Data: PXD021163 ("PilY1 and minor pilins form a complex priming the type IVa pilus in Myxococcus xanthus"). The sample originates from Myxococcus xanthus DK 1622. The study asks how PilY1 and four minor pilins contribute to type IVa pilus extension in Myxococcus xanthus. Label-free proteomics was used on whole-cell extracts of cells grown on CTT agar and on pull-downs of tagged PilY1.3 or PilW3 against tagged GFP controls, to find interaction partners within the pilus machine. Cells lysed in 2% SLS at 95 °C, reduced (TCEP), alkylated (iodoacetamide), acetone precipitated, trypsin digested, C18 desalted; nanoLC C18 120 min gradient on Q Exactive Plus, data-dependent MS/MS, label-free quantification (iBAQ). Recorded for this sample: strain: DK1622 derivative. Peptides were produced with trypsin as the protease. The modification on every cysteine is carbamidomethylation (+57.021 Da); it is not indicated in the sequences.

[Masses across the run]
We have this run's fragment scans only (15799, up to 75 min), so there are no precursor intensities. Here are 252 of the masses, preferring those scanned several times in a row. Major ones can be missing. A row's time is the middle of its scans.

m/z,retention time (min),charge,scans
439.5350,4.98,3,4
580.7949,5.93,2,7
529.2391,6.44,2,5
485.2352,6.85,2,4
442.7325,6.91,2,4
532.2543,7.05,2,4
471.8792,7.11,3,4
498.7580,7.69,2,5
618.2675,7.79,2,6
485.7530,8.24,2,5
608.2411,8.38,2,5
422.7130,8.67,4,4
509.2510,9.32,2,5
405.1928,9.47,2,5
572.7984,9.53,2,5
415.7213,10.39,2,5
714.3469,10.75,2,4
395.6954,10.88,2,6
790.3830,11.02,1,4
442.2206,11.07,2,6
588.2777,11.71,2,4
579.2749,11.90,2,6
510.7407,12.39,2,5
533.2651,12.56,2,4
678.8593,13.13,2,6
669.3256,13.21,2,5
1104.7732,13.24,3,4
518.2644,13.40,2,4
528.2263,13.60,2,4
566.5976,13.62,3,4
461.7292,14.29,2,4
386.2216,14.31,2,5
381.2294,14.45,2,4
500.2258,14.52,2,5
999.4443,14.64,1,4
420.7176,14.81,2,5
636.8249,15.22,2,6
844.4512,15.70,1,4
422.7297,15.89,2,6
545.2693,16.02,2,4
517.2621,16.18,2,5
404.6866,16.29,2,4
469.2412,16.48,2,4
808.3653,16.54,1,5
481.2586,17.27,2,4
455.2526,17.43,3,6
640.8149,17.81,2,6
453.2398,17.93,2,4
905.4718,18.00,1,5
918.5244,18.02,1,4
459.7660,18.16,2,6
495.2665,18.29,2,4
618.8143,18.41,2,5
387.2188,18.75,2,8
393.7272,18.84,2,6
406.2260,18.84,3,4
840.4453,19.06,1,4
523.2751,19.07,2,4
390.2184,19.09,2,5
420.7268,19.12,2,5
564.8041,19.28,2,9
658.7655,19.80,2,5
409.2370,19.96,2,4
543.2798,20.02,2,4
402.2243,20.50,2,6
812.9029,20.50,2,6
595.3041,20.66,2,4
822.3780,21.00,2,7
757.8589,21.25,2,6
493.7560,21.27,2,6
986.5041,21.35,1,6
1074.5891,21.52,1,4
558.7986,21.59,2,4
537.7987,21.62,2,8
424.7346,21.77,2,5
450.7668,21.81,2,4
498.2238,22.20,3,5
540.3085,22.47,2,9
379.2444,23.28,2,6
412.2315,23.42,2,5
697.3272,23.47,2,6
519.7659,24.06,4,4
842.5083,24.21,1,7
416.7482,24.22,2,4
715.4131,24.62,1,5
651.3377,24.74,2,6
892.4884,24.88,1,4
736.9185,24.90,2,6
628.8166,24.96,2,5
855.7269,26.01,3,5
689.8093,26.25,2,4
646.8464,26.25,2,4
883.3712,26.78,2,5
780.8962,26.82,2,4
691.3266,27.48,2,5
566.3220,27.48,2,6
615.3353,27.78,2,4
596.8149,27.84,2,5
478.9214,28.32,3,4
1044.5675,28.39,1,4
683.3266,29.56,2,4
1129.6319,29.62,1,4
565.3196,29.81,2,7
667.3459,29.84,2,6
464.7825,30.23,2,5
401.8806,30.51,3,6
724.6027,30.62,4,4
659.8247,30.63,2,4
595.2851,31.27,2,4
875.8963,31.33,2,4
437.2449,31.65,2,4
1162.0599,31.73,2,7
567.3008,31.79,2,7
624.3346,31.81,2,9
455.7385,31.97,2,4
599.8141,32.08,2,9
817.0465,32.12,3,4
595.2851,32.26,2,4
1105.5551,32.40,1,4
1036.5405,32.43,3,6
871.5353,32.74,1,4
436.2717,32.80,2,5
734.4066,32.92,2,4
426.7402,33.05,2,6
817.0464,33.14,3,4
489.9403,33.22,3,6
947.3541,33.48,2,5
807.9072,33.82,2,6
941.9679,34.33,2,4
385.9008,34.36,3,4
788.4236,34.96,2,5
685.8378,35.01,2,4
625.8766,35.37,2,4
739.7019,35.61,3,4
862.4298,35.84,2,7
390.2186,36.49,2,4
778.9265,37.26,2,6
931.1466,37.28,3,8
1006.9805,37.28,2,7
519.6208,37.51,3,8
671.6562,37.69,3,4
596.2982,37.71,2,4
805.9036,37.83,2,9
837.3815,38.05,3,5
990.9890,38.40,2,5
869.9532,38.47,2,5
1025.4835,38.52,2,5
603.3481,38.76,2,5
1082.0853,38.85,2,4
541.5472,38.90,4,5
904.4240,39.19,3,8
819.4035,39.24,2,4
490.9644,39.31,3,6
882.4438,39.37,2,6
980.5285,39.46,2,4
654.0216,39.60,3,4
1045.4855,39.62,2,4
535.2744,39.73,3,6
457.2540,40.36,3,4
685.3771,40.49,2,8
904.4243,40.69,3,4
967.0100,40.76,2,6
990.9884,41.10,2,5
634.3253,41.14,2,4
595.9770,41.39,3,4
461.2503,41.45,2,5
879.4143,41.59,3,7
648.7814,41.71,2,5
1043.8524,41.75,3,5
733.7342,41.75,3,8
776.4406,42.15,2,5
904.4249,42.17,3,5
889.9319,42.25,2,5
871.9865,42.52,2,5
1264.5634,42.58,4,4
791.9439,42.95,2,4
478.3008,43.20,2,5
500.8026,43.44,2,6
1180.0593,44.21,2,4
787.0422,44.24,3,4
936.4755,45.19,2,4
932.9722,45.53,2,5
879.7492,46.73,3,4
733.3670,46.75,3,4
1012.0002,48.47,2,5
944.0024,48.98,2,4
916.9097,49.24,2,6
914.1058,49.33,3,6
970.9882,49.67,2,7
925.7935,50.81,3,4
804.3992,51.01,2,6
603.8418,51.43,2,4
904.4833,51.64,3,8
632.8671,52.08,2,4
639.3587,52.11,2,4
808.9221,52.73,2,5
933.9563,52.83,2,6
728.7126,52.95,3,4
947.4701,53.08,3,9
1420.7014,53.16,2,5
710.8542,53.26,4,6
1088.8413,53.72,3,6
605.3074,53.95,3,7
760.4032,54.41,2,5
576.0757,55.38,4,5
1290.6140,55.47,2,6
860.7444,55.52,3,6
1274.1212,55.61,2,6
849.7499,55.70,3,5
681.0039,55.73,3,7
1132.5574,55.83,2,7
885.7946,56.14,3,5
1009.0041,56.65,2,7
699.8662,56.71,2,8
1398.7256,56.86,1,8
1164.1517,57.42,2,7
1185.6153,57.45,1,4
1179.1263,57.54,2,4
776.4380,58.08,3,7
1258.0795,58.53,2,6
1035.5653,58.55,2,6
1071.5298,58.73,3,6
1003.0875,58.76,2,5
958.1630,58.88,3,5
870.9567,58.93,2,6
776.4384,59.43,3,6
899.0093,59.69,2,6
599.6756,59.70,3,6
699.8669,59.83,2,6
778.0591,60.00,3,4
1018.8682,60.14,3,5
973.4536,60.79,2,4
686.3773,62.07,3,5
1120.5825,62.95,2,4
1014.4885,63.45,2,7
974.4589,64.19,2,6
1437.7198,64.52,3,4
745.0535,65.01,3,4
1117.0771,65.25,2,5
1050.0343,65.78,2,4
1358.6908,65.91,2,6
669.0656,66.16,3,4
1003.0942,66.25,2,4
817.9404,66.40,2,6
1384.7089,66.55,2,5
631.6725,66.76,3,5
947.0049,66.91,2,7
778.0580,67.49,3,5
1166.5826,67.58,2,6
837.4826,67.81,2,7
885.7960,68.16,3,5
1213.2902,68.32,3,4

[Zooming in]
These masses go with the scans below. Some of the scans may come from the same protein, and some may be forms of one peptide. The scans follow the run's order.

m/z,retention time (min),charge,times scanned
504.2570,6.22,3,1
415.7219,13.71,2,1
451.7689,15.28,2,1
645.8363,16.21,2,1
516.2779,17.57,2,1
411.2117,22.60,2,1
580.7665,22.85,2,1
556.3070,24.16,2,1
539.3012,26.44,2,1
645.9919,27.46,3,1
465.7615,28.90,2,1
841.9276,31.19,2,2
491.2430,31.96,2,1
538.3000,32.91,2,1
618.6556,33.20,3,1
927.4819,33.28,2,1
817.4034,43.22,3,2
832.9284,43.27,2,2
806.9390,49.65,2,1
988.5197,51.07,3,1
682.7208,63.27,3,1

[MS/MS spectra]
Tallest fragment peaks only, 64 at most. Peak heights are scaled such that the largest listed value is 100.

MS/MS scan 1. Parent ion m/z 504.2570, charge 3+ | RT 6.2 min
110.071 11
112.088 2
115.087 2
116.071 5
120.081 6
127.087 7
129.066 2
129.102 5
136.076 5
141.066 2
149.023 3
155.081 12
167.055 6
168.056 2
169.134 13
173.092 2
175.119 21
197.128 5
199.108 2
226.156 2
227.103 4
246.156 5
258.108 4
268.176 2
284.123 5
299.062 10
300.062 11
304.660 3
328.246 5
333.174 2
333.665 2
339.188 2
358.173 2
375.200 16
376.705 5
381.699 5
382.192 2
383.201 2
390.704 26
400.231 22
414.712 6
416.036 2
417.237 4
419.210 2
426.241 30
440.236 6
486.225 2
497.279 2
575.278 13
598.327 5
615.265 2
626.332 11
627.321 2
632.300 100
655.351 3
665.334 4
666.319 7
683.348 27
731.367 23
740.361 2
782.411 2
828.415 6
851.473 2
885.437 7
Labelled peaks:
632.300	y6
683.348	b6
390.704	b7^2+
731.367	y7
400.231	b3
175.119	y1
375.200	y3
575.278	y5
169.134	internal PV-CO
155.081	internal GP
626.332	b5
885.437	y9
666.319	b6-NH3
127.087	internal GP-CO
828.415	y8
440.236	b8^2+
414.712	y8^2+
197.128	internal PV
381.699	b7-H2O^2+
284.123	internal PEG
598.327	a5
665.334	b6-H2O
227.103	internal PE
258.108	internal GAE
655.351	a6
304.660	b5-H2O^2+
199.108	internal PE-CO
333.665	b6-NH3^2+
486.225	y4-H2O
615.265	y6-NH3
129.066	internal GA
333.174	b6-H2O^2+
112.088	imm R-NH3
497.279	b4
383.201	b3-NH3
268.176	b2-NH3
382.192	b7-NH3^2+
358.173	y3-NH3
Potential peptides: {"KRDPEGPVGAEAER": "confident"}

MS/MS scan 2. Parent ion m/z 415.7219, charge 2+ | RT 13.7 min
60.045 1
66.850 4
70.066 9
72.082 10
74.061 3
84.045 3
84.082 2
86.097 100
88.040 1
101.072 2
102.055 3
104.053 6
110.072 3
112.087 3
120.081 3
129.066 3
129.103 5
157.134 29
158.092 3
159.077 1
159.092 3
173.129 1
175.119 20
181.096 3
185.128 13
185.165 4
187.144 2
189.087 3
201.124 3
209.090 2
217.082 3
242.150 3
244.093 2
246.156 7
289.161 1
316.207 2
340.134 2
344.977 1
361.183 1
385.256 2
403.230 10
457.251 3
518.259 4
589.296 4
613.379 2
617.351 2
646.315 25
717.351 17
Labelled peaks:
86.097	imm L/I
157.134	a2
646.315	y6
175.119	y1
717.351	y7
185.128	b2
403.230	y3
518.259	y4
589.296	y5
242.150	b3
158.092	y1-NH3
112.087	imm R-NH3
129.066	internal AG
101.072	internal AG-CO
244.093	internal GAD
88.040	imm D
Potential peptides: {"LAGADLDR": "confident"}

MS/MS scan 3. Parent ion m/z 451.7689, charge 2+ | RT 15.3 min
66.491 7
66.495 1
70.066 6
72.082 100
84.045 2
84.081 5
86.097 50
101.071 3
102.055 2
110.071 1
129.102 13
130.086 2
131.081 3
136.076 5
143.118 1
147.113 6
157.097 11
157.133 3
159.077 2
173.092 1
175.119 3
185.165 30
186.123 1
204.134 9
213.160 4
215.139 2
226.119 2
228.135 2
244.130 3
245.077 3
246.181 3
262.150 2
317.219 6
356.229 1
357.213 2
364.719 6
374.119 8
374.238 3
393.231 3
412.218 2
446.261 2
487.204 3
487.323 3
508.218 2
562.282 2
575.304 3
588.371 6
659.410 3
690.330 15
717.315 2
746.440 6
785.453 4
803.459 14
Labelled peaks:
72.082	imm V
86.097	imm L/I
803.459	y8
129.102	a2
157.097	b2
364.719	y7-H2O^2+
588.371	y5
746.440	y7
147.113	y1
84.081	imm K-NH3
785.453	y8-H2O
374.238	y3
246.181	y2
659.410	y6
393.231	y8-H2O^2+
487.323	y4
131.081	internal SA-CO
101.071	imm Q
244.130	b3
226.119	b3-H2O
84.045	imm Q-NH3
357.213	y3-NH3
130.086	y1-NH3
159.077	internal SA
228.135	internal QV
215.139	internal TL
356.229	y3-H2O
173.092	internal AT
Potential peptides: {"VGSATLQVK": "confident"}
Further peaks fit a co-eluting peptide: VIDEEIGK (2+, m/z 451.75): y2 204.134, b2 213.160, y3 317.219, y4 446.261, y5 575.304, y6 690.330

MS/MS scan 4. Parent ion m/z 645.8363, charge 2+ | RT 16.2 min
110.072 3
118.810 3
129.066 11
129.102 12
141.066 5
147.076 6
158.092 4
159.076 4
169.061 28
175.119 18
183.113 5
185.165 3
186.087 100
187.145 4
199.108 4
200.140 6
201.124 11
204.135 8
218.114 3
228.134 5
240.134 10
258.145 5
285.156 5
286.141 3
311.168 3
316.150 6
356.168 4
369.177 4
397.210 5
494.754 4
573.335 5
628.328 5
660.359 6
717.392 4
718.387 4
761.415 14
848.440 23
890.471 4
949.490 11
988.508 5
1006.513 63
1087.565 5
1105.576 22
Labelled peaks:
186.087	b2
1006.513	y10
169.061	b2-NH3
848.440	y8
1105.576	y11
175.119	y1
761.415	y7
949.490	y9
240.134	internal VGT-H2O
660.359	y6
200.140	internal QV-CO
258.145	internal VGT
573.335	y5
228.134	internal QV
285.156	b3
988.508	y10-H2O
1087.565	y11-H2O
141.066	internal GT-H2O
494.754	y10-H2O^2+
159.076	internal GT
158.092	a2
286.141	internal GEV
Potential peptides: {"GQVGTSTSGEVLR": "confident"}

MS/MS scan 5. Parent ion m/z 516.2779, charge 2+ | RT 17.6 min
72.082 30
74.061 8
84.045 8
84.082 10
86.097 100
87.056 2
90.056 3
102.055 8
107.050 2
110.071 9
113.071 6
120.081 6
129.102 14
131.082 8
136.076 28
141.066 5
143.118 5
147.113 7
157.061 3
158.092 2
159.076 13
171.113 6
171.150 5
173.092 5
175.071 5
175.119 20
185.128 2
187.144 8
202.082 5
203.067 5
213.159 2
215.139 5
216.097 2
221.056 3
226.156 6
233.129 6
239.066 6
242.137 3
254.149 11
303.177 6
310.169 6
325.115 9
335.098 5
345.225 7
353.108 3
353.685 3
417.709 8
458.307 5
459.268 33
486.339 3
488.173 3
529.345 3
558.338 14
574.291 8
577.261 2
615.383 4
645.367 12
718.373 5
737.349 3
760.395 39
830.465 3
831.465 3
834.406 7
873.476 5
Labelled peaks:
86.097	imm L/I
760.395	y8
459.268	y5
72.082	imm V
175.119	y1
558.338	y6
159.076	b2
645.367	y7
254.149	b3-H2O
74.061	imm T
187.144	internal TL-CO
131.082	a2
303.177	y3
171.113	internal VA
873.476	y9
215.139	internal TL
143.118	internal VA-CO
141.066	b2-H2O
175.071	internal DS-CO
203.067	internal DS
158.092	y1-NH3
Potential peptides: {"GTLDSVGVAGR": "confident"}

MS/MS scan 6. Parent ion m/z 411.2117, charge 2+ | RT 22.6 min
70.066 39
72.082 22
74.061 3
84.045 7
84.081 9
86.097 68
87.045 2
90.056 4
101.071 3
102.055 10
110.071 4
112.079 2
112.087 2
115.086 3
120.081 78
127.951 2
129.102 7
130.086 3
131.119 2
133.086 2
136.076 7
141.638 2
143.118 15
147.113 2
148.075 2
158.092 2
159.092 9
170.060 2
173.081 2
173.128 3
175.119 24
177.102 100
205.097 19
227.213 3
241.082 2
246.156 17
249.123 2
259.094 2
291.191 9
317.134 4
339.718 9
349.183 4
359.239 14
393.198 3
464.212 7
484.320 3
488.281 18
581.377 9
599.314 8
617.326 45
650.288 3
Labelled peaks:
177.102	a2
120.081	imm F
86.097	imm L/I
617.326	y5
175.119	y1
205.097	b2
488.281	y4
246.156	y2
359.239	y3
102.055	imm E
599.314	y5-H2O
84.045	imm E-H2O
259.094	internal EE
241.082	internal EE-H2O
112.087	imm R-NH3
158.092	y1-NH3
Potential peptides: {"GFEELAR": "confident"}

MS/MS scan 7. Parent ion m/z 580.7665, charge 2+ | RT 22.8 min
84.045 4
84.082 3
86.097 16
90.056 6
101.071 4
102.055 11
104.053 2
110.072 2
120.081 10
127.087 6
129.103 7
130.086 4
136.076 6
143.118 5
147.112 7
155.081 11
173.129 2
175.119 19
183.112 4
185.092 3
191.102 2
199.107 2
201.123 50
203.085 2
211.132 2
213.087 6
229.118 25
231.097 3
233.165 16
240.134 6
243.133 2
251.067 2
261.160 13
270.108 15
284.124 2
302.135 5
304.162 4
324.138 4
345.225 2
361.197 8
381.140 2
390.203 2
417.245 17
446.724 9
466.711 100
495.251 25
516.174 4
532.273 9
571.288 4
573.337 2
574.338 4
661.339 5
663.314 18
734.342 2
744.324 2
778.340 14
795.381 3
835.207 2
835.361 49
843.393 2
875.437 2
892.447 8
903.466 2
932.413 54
Labelled peaks:
466.711	y8^2+
932.413	y8
201.123	a2
835.361	y7
229.118	b2
175.119	y1
663.314	y5
417.245	y3
86.097	imm L/I
270.108	internal PGD
778.340	y6
155.081	internal PG
102.055	imm E
532.273	y4
127.087	internal PG-CO
516.174	internal PGDMD
84.045	imm E-H2O
304.162	y2
284.124	internal EPG
104.053	imm M
243.133	internal LE
Potential peptides: {"VEPGDMDLER": "confident"}

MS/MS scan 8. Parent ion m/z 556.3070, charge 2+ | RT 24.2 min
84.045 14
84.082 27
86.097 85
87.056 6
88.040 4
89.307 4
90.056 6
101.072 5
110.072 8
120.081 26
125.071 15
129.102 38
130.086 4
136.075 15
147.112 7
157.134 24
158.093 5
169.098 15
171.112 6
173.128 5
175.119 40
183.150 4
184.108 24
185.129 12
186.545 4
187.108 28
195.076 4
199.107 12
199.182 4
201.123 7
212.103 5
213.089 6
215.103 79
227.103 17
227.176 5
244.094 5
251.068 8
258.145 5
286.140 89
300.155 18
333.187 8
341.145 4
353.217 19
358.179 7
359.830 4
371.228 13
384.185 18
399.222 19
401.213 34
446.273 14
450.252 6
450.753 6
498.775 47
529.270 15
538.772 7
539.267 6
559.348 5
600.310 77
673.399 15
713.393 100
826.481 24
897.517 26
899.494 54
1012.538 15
Labelled peaks:
713.393	y6
286.140	b3
86.097	imm L/I
215.103	b2
600.310	y5
175.119	y1
401.213	y3
187.108	a2
897.517	y8
826.481	y7
157.134	internal AI-CO
399.222	b4
300.155	internal DAI
384.185	y3-NH3
227.103	internal PE
529.270	y4
1012.538	y9
84.045	imm E-H2O
371.228	a4
185.129	internal AI
199.107	internal PE-CO
158.093	y1-NH3
227.176	internal IL
258.145	a3
101.072	imm Q
88.040	imm D
199.182	internal IL-CO
Potential peptides: {"VDAILAQPER": "confident"}

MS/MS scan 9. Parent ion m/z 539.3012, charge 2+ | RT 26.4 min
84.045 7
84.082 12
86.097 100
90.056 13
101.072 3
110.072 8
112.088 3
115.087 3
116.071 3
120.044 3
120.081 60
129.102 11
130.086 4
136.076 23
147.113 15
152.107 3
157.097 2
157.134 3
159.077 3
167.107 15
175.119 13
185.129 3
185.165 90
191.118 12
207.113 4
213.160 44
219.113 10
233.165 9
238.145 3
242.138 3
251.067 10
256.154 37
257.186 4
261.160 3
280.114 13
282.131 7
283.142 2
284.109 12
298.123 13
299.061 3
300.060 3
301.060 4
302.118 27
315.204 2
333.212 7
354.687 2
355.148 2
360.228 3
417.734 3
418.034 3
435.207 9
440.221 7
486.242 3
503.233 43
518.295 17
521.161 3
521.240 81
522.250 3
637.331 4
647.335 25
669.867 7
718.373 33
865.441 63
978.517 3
Labelled peaks:
86.097	imm L/I
185.165	a2
865.441	y8
120.081	imm F
213.160	b2
718.373	y7
647.335	y6
518.295	y5
147.113	y1
191.118	internal FA-CO
84.082	imm K-NH3
129.102	y1-H2O
219.113	internal FA
233.165	internal LF-CO
333.212	y3
84.045	imm E-H2O
130.086	y1-NH3
360.228	b3
101.072	imm Q
978.517	y9
261.160	internal LF
315.204	y3-H2O
Potential peptides: {"VLFAEGQSVK": "confident"}

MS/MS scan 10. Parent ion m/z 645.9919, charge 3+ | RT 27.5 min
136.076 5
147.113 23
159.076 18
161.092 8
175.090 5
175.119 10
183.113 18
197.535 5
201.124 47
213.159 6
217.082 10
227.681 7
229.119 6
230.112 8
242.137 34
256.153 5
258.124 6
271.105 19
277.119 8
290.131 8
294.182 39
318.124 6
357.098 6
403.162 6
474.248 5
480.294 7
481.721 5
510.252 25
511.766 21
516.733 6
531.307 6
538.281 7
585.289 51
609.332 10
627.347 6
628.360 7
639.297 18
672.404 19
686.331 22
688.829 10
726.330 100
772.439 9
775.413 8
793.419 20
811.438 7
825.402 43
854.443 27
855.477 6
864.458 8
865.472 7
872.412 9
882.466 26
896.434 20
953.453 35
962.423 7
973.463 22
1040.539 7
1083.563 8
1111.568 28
Labelled peaks:
726.330	y6
201.124	a2
825.402	y7
294.182	y2
953.453	y9
1111.568	b11
854.443	y16^2+
882.466	b8
510.252	y4
147.113	y1
511.766	b10-H2O^2+
793.419	b7-H2O
896.434	y8
159.076	internal SA
639.297	y5
217.082	internal SE
609.332	b5-H2O
277.119	internal EF
864.458	b8-H2O
230.112	internal ATG
1040.539	b10
480.294	b4-H2O
811.438	b7
627.347	b5
229.119	b2
213.159	internal VL
Potential peptides: {"EVLREPSATGAVSESEFK": "confident"}

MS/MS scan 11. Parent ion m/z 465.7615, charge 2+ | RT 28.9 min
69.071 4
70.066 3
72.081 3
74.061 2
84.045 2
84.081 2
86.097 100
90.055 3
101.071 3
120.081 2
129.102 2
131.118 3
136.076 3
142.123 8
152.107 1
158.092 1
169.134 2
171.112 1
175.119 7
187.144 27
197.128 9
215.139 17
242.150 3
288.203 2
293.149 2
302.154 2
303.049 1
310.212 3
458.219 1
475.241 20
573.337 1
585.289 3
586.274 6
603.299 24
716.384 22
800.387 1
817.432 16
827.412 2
Labelled peaks:
86.097	imm L/I
187.144	a2
603.299	y5
716.384	y6
475.241	y4
215.139	b2
817.432	y7
197.128	b2-H2O
175.119	y1
586.274	y5-NH3
101.071	imm Q
310.212	b3-H2O
242.150	internal IQ
74.061	imm T
84.045	imm Q-NH3
302.154	y5^2+
158.092	y1-NH3
458.219	y4-NH3
Potential peptides: {"ITIQGGWR": "confident"}

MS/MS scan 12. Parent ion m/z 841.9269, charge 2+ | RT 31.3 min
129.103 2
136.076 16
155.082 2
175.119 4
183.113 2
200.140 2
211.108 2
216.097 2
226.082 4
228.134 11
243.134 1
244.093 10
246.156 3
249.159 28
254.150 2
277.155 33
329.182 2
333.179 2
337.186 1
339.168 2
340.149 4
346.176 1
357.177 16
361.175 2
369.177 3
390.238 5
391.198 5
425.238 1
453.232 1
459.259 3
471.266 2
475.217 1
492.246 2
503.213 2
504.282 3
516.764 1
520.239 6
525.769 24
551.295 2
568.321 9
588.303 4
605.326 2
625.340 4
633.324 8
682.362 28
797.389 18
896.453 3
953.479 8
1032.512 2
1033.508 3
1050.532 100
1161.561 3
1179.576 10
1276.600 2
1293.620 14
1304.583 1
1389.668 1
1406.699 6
Labelled peaks:
1050.532	y11
277.155	b2
249.159	a2
682.362	y7
525.769	y11^2+
797.389	y8
136.076	imm Y
357.177	internal LNE
1293.620	y13
228.134	internal LN
244.093	internal NE
1179.576	y12
568.321	y5
953.479	y10
633.324	b5
1406.699	y14
520.239	internal YLNE
391.198	internal YLN
390.238	b3
175.119	y1
226.082	internal NE-H2O
625.340	y6
1161.561	y12-H2O
369.177	internal PGVD
246.156	y2
504.282	b4
896.453	y9
1033.508	y11-NH3
254.150	internal PGV
200.140	internal LN-CO
1032.512	y11-H2O
155.082	internal PG
1276.600	y13-NH3
216.097	internal NE-CO
471.266	y4
605.326	a5
551.295	y5-NH3
339.168	internal LNE-H2O
1389.668	y14-NH3
516.764	y11-H2O^2+
Potential peptides: {"LYLNEPGVDGGPPQAR": "confident"}

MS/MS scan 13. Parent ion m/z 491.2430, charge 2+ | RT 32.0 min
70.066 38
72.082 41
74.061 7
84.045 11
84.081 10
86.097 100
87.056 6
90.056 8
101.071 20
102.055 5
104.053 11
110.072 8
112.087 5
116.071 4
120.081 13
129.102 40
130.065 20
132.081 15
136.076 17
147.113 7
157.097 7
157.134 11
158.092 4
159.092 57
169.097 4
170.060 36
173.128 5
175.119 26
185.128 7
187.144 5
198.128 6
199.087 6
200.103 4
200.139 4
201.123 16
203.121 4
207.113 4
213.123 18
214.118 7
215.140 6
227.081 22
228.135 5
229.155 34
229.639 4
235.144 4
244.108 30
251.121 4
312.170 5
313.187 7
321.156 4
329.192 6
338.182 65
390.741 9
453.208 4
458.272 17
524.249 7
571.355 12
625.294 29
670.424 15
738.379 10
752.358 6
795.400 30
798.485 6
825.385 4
Labelled peaks:
86.097	imm L/I
338.182	y2
159.092	imm W
244.108	b2
795.400	y7
625.294	y5
175.119	y1
136.076	imm Y
738.379	y6
74.061	imm T
524.249	y4
215.140	internal IT
187.144	internal IT-CO
112.087	imm R-NH3
453.208	y3
321.156	y2-NH3
158.092	y1-NH3
Potential peptides: {"WGITADYR": "confident"}
Further peaks fit a co-eluting peptide: LAQVLPSVR (2+, m/z 491.80): b2 185.128, b3 313.187, y4 458.272, y5 571.355, y6 670.424, y7 798.485

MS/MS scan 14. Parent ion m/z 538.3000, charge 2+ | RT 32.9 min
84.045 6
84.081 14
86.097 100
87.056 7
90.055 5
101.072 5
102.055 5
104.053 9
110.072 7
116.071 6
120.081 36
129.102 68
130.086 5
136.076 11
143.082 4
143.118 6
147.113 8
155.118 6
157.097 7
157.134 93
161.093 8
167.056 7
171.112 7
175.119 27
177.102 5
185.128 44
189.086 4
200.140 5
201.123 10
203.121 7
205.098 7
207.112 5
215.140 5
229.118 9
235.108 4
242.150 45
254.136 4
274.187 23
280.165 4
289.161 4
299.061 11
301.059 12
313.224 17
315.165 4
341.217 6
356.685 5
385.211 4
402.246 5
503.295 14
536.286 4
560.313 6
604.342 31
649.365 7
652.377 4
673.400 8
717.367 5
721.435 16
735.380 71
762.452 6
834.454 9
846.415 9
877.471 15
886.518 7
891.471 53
Labelled peaks:
86.097	imm L/I
157.134	a2
735.380	y6
129.102	internal GV-CO
891.471	y8
242.150	b3
185.128	b2
604.342	y5
175.119	y1
313.224	a4
503.295	y4
834.454	y7
104.053	imm M
87.056	imm N
171.112	internal LG
157.097	internal GV
143.118	internal LG-CO
341.217	b4
215.140	internal TL
402.246	y3
717.367	y6-H2O
289.161	y2
Potential peptides: {"ALGVMTTLNR": "confident"}

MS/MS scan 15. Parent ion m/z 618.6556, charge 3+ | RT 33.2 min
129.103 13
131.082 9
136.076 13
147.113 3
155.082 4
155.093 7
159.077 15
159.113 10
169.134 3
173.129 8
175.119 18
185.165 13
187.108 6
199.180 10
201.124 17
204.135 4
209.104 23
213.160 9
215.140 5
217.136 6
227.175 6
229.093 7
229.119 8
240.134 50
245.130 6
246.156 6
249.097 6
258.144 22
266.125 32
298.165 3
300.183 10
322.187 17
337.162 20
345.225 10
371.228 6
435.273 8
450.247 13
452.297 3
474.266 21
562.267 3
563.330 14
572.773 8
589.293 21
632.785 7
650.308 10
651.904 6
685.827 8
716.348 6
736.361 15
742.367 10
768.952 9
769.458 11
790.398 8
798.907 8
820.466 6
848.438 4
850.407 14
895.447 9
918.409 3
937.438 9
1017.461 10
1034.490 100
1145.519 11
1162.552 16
Labelled peaks:
1034.490	y9
240.134	b3-H2O
266.125	internal HQ
209.104	internal AH
258.144	b3
474.266	y4
589.293	y5
337.162	internal AHQ
175.119	y1
201.124	internal EV-CO
322.187	internal LAH
1162.552	y10
159.077	b2
736.361	y6
850.407	y7
185.165	internal VL-CO
450.247	internal LAHQ
1145.519	y10-NH3
345.225	y3
1017.461	y9-NH3
742.367	y13^2+
159.113	internal SV-CO
199.180	internal LL-CO
650.308	y11^2+
131.082	a2
213.160	internal VL
937.438	y8
790.398	y14-NH3^2+
435.273	internal LLAH
572.773	y10-H2O^2+
229.119	internal EV
798.907	y14^2+
685.827	y12^2+
820.466	b8
187.108	internal SV
246.156	y2
371.228	b4
227.175	internal LL
848.438	y15^2+
Potential peptides: {"ASVLLAHQPSNFDEVAR": "confident"}

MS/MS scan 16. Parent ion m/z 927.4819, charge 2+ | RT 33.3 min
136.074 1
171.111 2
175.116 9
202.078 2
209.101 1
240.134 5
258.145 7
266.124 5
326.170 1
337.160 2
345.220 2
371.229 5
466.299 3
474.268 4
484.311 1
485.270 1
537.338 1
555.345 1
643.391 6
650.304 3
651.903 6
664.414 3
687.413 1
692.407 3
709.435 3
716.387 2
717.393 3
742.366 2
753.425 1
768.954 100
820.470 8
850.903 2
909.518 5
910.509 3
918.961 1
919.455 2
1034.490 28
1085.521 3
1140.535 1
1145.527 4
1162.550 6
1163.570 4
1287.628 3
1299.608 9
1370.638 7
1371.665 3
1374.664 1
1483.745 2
The same neutral mass as scan 15, at another charge and at about the same time. Shared peaks include scan 15's b8, y1, y3, y4, y9, y10, y11^2+ and y13^2+.
Labelled peaks:
1034.490	y9
1299.608	y11
175.116	y1
820.470	b8
1370.638	y12
258.145	b3
1162.550	y10
371.229	b4
266.124	internal HQ
240.134	b3-H2O
474.268	y4
1145.527	y10-NH3
692.407	b7
650.304	y11^2+
664.414	a7
466.299	b5-H2O
1483.745	y13
345.220	y3
742.366	y13^2+
337.160	internal AHQ
919.455	p-NH3^2+ 13C
171.111	internal VA
484.311	b5
918.961	p-NH3^2+
555.345	b6
537.338	b6-H2O
Potential peptides: {"ASVLLAHQPSNFDEVAR": "confident"}

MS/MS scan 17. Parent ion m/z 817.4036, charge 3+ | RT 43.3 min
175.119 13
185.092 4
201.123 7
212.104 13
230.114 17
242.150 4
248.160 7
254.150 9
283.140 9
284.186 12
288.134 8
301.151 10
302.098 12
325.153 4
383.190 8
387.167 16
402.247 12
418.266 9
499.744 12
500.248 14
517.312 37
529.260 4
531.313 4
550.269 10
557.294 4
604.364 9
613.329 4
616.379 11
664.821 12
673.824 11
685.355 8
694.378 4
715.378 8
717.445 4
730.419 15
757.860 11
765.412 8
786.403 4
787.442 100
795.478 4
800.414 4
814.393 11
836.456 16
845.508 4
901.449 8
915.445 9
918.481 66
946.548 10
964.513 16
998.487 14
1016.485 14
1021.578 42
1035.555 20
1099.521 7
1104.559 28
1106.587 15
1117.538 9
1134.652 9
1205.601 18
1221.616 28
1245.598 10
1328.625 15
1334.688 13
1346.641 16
Labelled peaks:
787.442	y8
918.481	y9
517.312	y5
1104.559	y10
1205.601	y11
230.114	internal TQ
1346.641	b12
730.419	y7
1328.625	b12-H2O
1016.485	b9
500.248	b9-H2O^2+ 13C
998.487	b9-H2O
212.104	internal TQ-H2O
175.119	y1
664.821	b12-H2O^2+
499.744	b9-H2O^2+
616.379	y6
757.860	b13-H2O^2+
814.393	b7
673.824	b12^2+
550.269	b10-H2O^2+
1245.598	b11
915.445	b8
1117.538	b10
685.355	b6
901.449	y9-NH3
288.134	internal TW
1099.521	b10-H2O
557.294	b5
786.403	a7
242.150	internal LQ
Potential peptides: {"KGEELQETTTQTWMGNVGATLR": "confident"}

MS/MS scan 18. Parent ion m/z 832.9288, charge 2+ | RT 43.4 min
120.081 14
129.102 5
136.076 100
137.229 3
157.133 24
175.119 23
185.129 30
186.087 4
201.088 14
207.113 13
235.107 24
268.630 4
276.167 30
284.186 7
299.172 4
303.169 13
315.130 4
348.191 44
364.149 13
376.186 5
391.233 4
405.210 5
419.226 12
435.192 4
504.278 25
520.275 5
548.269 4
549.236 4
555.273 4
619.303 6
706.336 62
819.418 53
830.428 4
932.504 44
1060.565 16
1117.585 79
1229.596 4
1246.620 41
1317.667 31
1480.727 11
Labelled peaks:
136.076	imm Y
1117.585	y10
706.336	y6
819.418	y7
932.504	y8
348.191	b3
1246.620	y11
1317.667	y12
185.129	b2
276.167	y2
504.278	y4
157.133	a2
235.107	internal YA
175.119	y1
1060.565	y9
201.088	internal AE
364.149	internal YAE
207.113	internal YA-CO
419.226	b4
1480.727	y13
619.303	y5
405.210	y3
520.275	a5
299.172	internal GQL
1229.596	y11-NH3
548.269	b5
391.233	a4
315.130	internal EGQ
186.087	internal GQ
Potential peptides: {"ALYAEGQLISDVETR": "confident"}

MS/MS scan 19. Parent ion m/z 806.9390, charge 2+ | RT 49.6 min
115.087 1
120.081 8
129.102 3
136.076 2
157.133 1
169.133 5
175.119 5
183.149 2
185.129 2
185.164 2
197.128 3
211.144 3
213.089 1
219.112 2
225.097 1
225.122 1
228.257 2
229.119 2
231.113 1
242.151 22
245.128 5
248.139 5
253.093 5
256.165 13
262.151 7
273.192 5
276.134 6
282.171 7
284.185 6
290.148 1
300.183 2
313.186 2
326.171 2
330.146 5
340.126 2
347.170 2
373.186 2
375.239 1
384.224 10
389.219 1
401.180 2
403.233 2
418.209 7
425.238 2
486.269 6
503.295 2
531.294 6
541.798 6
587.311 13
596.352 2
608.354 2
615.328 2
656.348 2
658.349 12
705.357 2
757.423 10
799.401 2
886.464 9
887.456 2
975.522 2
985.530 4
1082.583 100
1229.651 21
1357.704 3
Labelled peaks:
1082.583	y10
242.151	internal IQ
1229.651	y11
587.311	y5
256.165	b3
658.349	y6
757.423	y7
384.224	b4
886.464	y8
120.081	imm F
262.151	y2
276.134	internal QF
541.798	y10^2+
531.294	b5
486.269	internal IQFP
245.128	y2-NH3
175.119	y1
248.139	internal QF-CO
169.133	internal PV-CO
985.530	y9
197.128	internal PV
1357.704	y12
615.328	y11^2+
313.186	internal AIQ
425.238	internal PVEV
185.129	internal AI
229.119	internal VE
373.186	y3-H2O
503.295	a5
326.171	internal PVE
389.219	internal IQF
157.133	internal AI-CO
115.087	a2
Potential peptides: {"AAIQFPVEVAPVESR": "confident"}

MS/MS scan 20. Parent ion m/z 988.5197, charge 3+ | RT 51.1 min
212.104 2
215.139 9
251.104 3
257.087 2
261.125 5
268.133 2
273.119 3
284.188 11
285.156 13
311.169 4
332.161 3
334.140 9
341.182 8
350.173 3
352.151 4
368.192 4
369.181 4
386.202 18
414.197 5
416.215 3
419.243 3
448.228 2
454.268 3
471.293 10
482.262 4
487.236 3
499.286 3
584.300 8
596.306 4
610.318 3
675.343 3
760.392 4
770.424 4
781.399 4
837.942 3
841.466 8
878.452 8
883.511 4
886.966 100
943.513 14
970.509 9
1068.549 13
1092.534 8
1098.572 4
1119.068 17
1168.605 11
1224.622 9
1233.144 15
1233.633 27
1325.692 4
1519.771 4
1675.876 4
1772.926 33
Labelled peaks:
886.966	y16^2+
1772.926	y16
386.202	b4
1119.068	y20^2+
1233.144	y22^2+
943.513	y17^2+
285.156	internal NGI
1068.549	y19^2+
1168.605	y21^2+
471.293	a5
215.139	b2
1224.622	y22-NH3^2+
334.140	internal TSY-H2O
970.509	y8
841.466	y7
878.452	y16-NH3^2+
414.197	internal NGIE
368.192	b4-H2O
1325.692	y11
760.392	y13^2+
1519.771	y13
482.262	b5-NH3
369.181	b4-NH3
1675.876	y15
352.151	internal TSY
311.169	b3-H2O
1098.572	y9
251.104	internal SY
273.119	internal TNG
499.286	b5
419.243	y3
610.318	b6-H2O
448.228	internal PGVGH
Potential peptides: {"LTNGIEVTSYIPGVGHNLQEHSVVMIR": "confident"}

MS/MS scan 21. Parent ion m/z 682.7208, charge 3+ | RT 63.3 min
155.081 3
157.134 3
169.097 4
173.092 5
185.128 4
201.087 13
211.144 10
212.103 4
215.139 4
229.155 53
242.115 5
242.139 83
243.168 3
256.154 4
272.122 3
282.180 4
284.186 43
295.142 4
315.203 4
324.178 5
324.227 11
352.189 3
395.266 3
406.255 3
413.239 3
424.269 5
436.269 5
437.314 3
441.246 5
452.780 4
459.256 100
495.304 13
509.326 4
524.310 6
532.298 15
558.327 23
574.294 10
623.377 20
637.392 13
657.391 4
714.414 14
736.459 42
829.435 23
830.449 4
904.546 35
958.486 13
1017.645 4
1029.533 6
Labelled peaks:
459.256	y5
736.459	b7
904.546	b9
558.327	y6
829.435	y9
623.377	internal PLIAEV
714.414	y8
201.087	internal AE
958.486	y10
637.392	b6
324.227	b3
211.144	b2
1029.533	y11
524.310	internal PLIAE
173.092	y4-NH3^2+
441.246	y5-H2O
185.128	internal IA
1017.645	b10
282.180	internal PAL
169.097	internal PA
212.103	internal PGG
657.391	y7
413.239	internal IAEV
395.266	internal PLIA
437.314	b4
155.081	internal PG
272.122	internal DGV
157.134	internal IA-CO
Potential peptides: {"IPLIAEVPALAEDGVVPGGTK": "confident"}

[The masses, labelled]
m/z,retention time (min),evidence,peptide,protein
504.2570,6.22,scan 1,KRDPEGPVGAEAER,Tetratricopeptide repeat protein (Q1DE92)
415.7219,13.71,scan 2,LAGADLDR,Lipoprotein (Q1D5Q6)
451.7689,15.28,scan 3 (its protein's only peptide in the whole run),VGSATLQVK,Rhs element Vgr family protein (Q1D312) (rests on one peptide)
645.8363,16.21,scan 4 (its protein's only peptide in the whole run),GQVGTSTSGEVLR,Membrane protein (Q1D895) (rests on one peptide)
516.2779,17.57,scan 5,GTLDSVGVAGR,rpsL
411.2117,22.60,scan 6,GFEELAR,"HAD-superfamily hydrolase, subfamily IIB (Q1D793)"
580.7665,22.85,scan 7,VEPGDMDLER,Membrane protein (Q1DBY8)
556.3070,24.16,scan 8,VDAILAQPER,Membrane protein (Q1DBY8)
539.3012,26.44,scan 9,VLFAEGQSVK,"Efflux transporter, RND family, MFP subunit (Q1D5I9)"
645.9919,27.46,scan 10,EVLREPSATGAVSESEFK,Dienelactone hydrolase family protein (Q1CWK1)
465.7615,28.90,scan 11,ITIQGGWR,Outer membrane protein beta-barrel domain-containing protein (Q1D569)
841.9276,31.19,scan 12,LYLNEPGVDGGPPQAR,Outer membrane protein beta-barrel domain-containing protein (Q1D569)
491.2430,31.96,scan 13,WGITADYR,Outer membrane protein beta-barrel domain-containing protein (Q1D569)
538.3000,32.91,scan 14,ALGVMTTLNR,selD
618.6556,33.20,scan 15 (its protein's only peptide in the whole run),ASVLLAHQPSNFDEVAR,Metallophosphatase (Q1D509) (rests on one peptide)
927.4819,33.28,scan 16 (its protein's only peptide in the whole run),ASVLLAHQPSNFDEVAR,Metallophosphatase (Q1D509) (rests on one peptide)
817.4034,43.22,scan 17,KGEELQETTTQTWMGNVGATLR,Outer membrane protein beta-barrel domain-containing protein (Q1D569)
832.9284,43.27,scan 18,ALYAEGQLISDVETR,"ABC transporter, ATP-binding protein (Q1DEV0)"
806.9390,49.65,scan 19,AAIQFPVEVAPVESR,"Efflux transporter, RND family, MFP subunit (Q1D5I9)"
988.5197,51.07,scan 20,LTNGIEVTSYIPGVGHNLQEHSVVMIR,rpsL
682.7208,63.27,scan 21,IPLIAEVPALAEDGVVPGGTK,selD

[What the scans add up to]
- Scans 5 and 20: 2 peptides of Small ribosomal subunit protein uS12 (rpsL, Q1D779). These scans cover residues 57-83 and 100-110 of its 123 residues.
- Scans 7 and 8: 2 peptides of Membrane protein (MXAN_1583, Q1DBY8). These scans cover residues 82-91 and 116-125 of its 415 residues.
- Scans 9 and 19: 2 peptides of Efflux transporter, RND family, MFP subunit (MXAN_3904, Q1D5I9). These scans cover residues 39-53 and 84-93 of its 395 residues.
- Scans 11, 12, 13 and 17: 4 peptides of Outer membrane protein beta-barrel domain-containing protein (MXAN_4025, Q1D569). These scans cover residues 72-79, 136-151, 196-217 and 222-229 of its 274 residues.
- Scans 14 and 21: 2 peptides of Selenide, water dikinase (selD, Q1DAT6). These scans cover residues 204-213 and 259-279 of its 352 residues.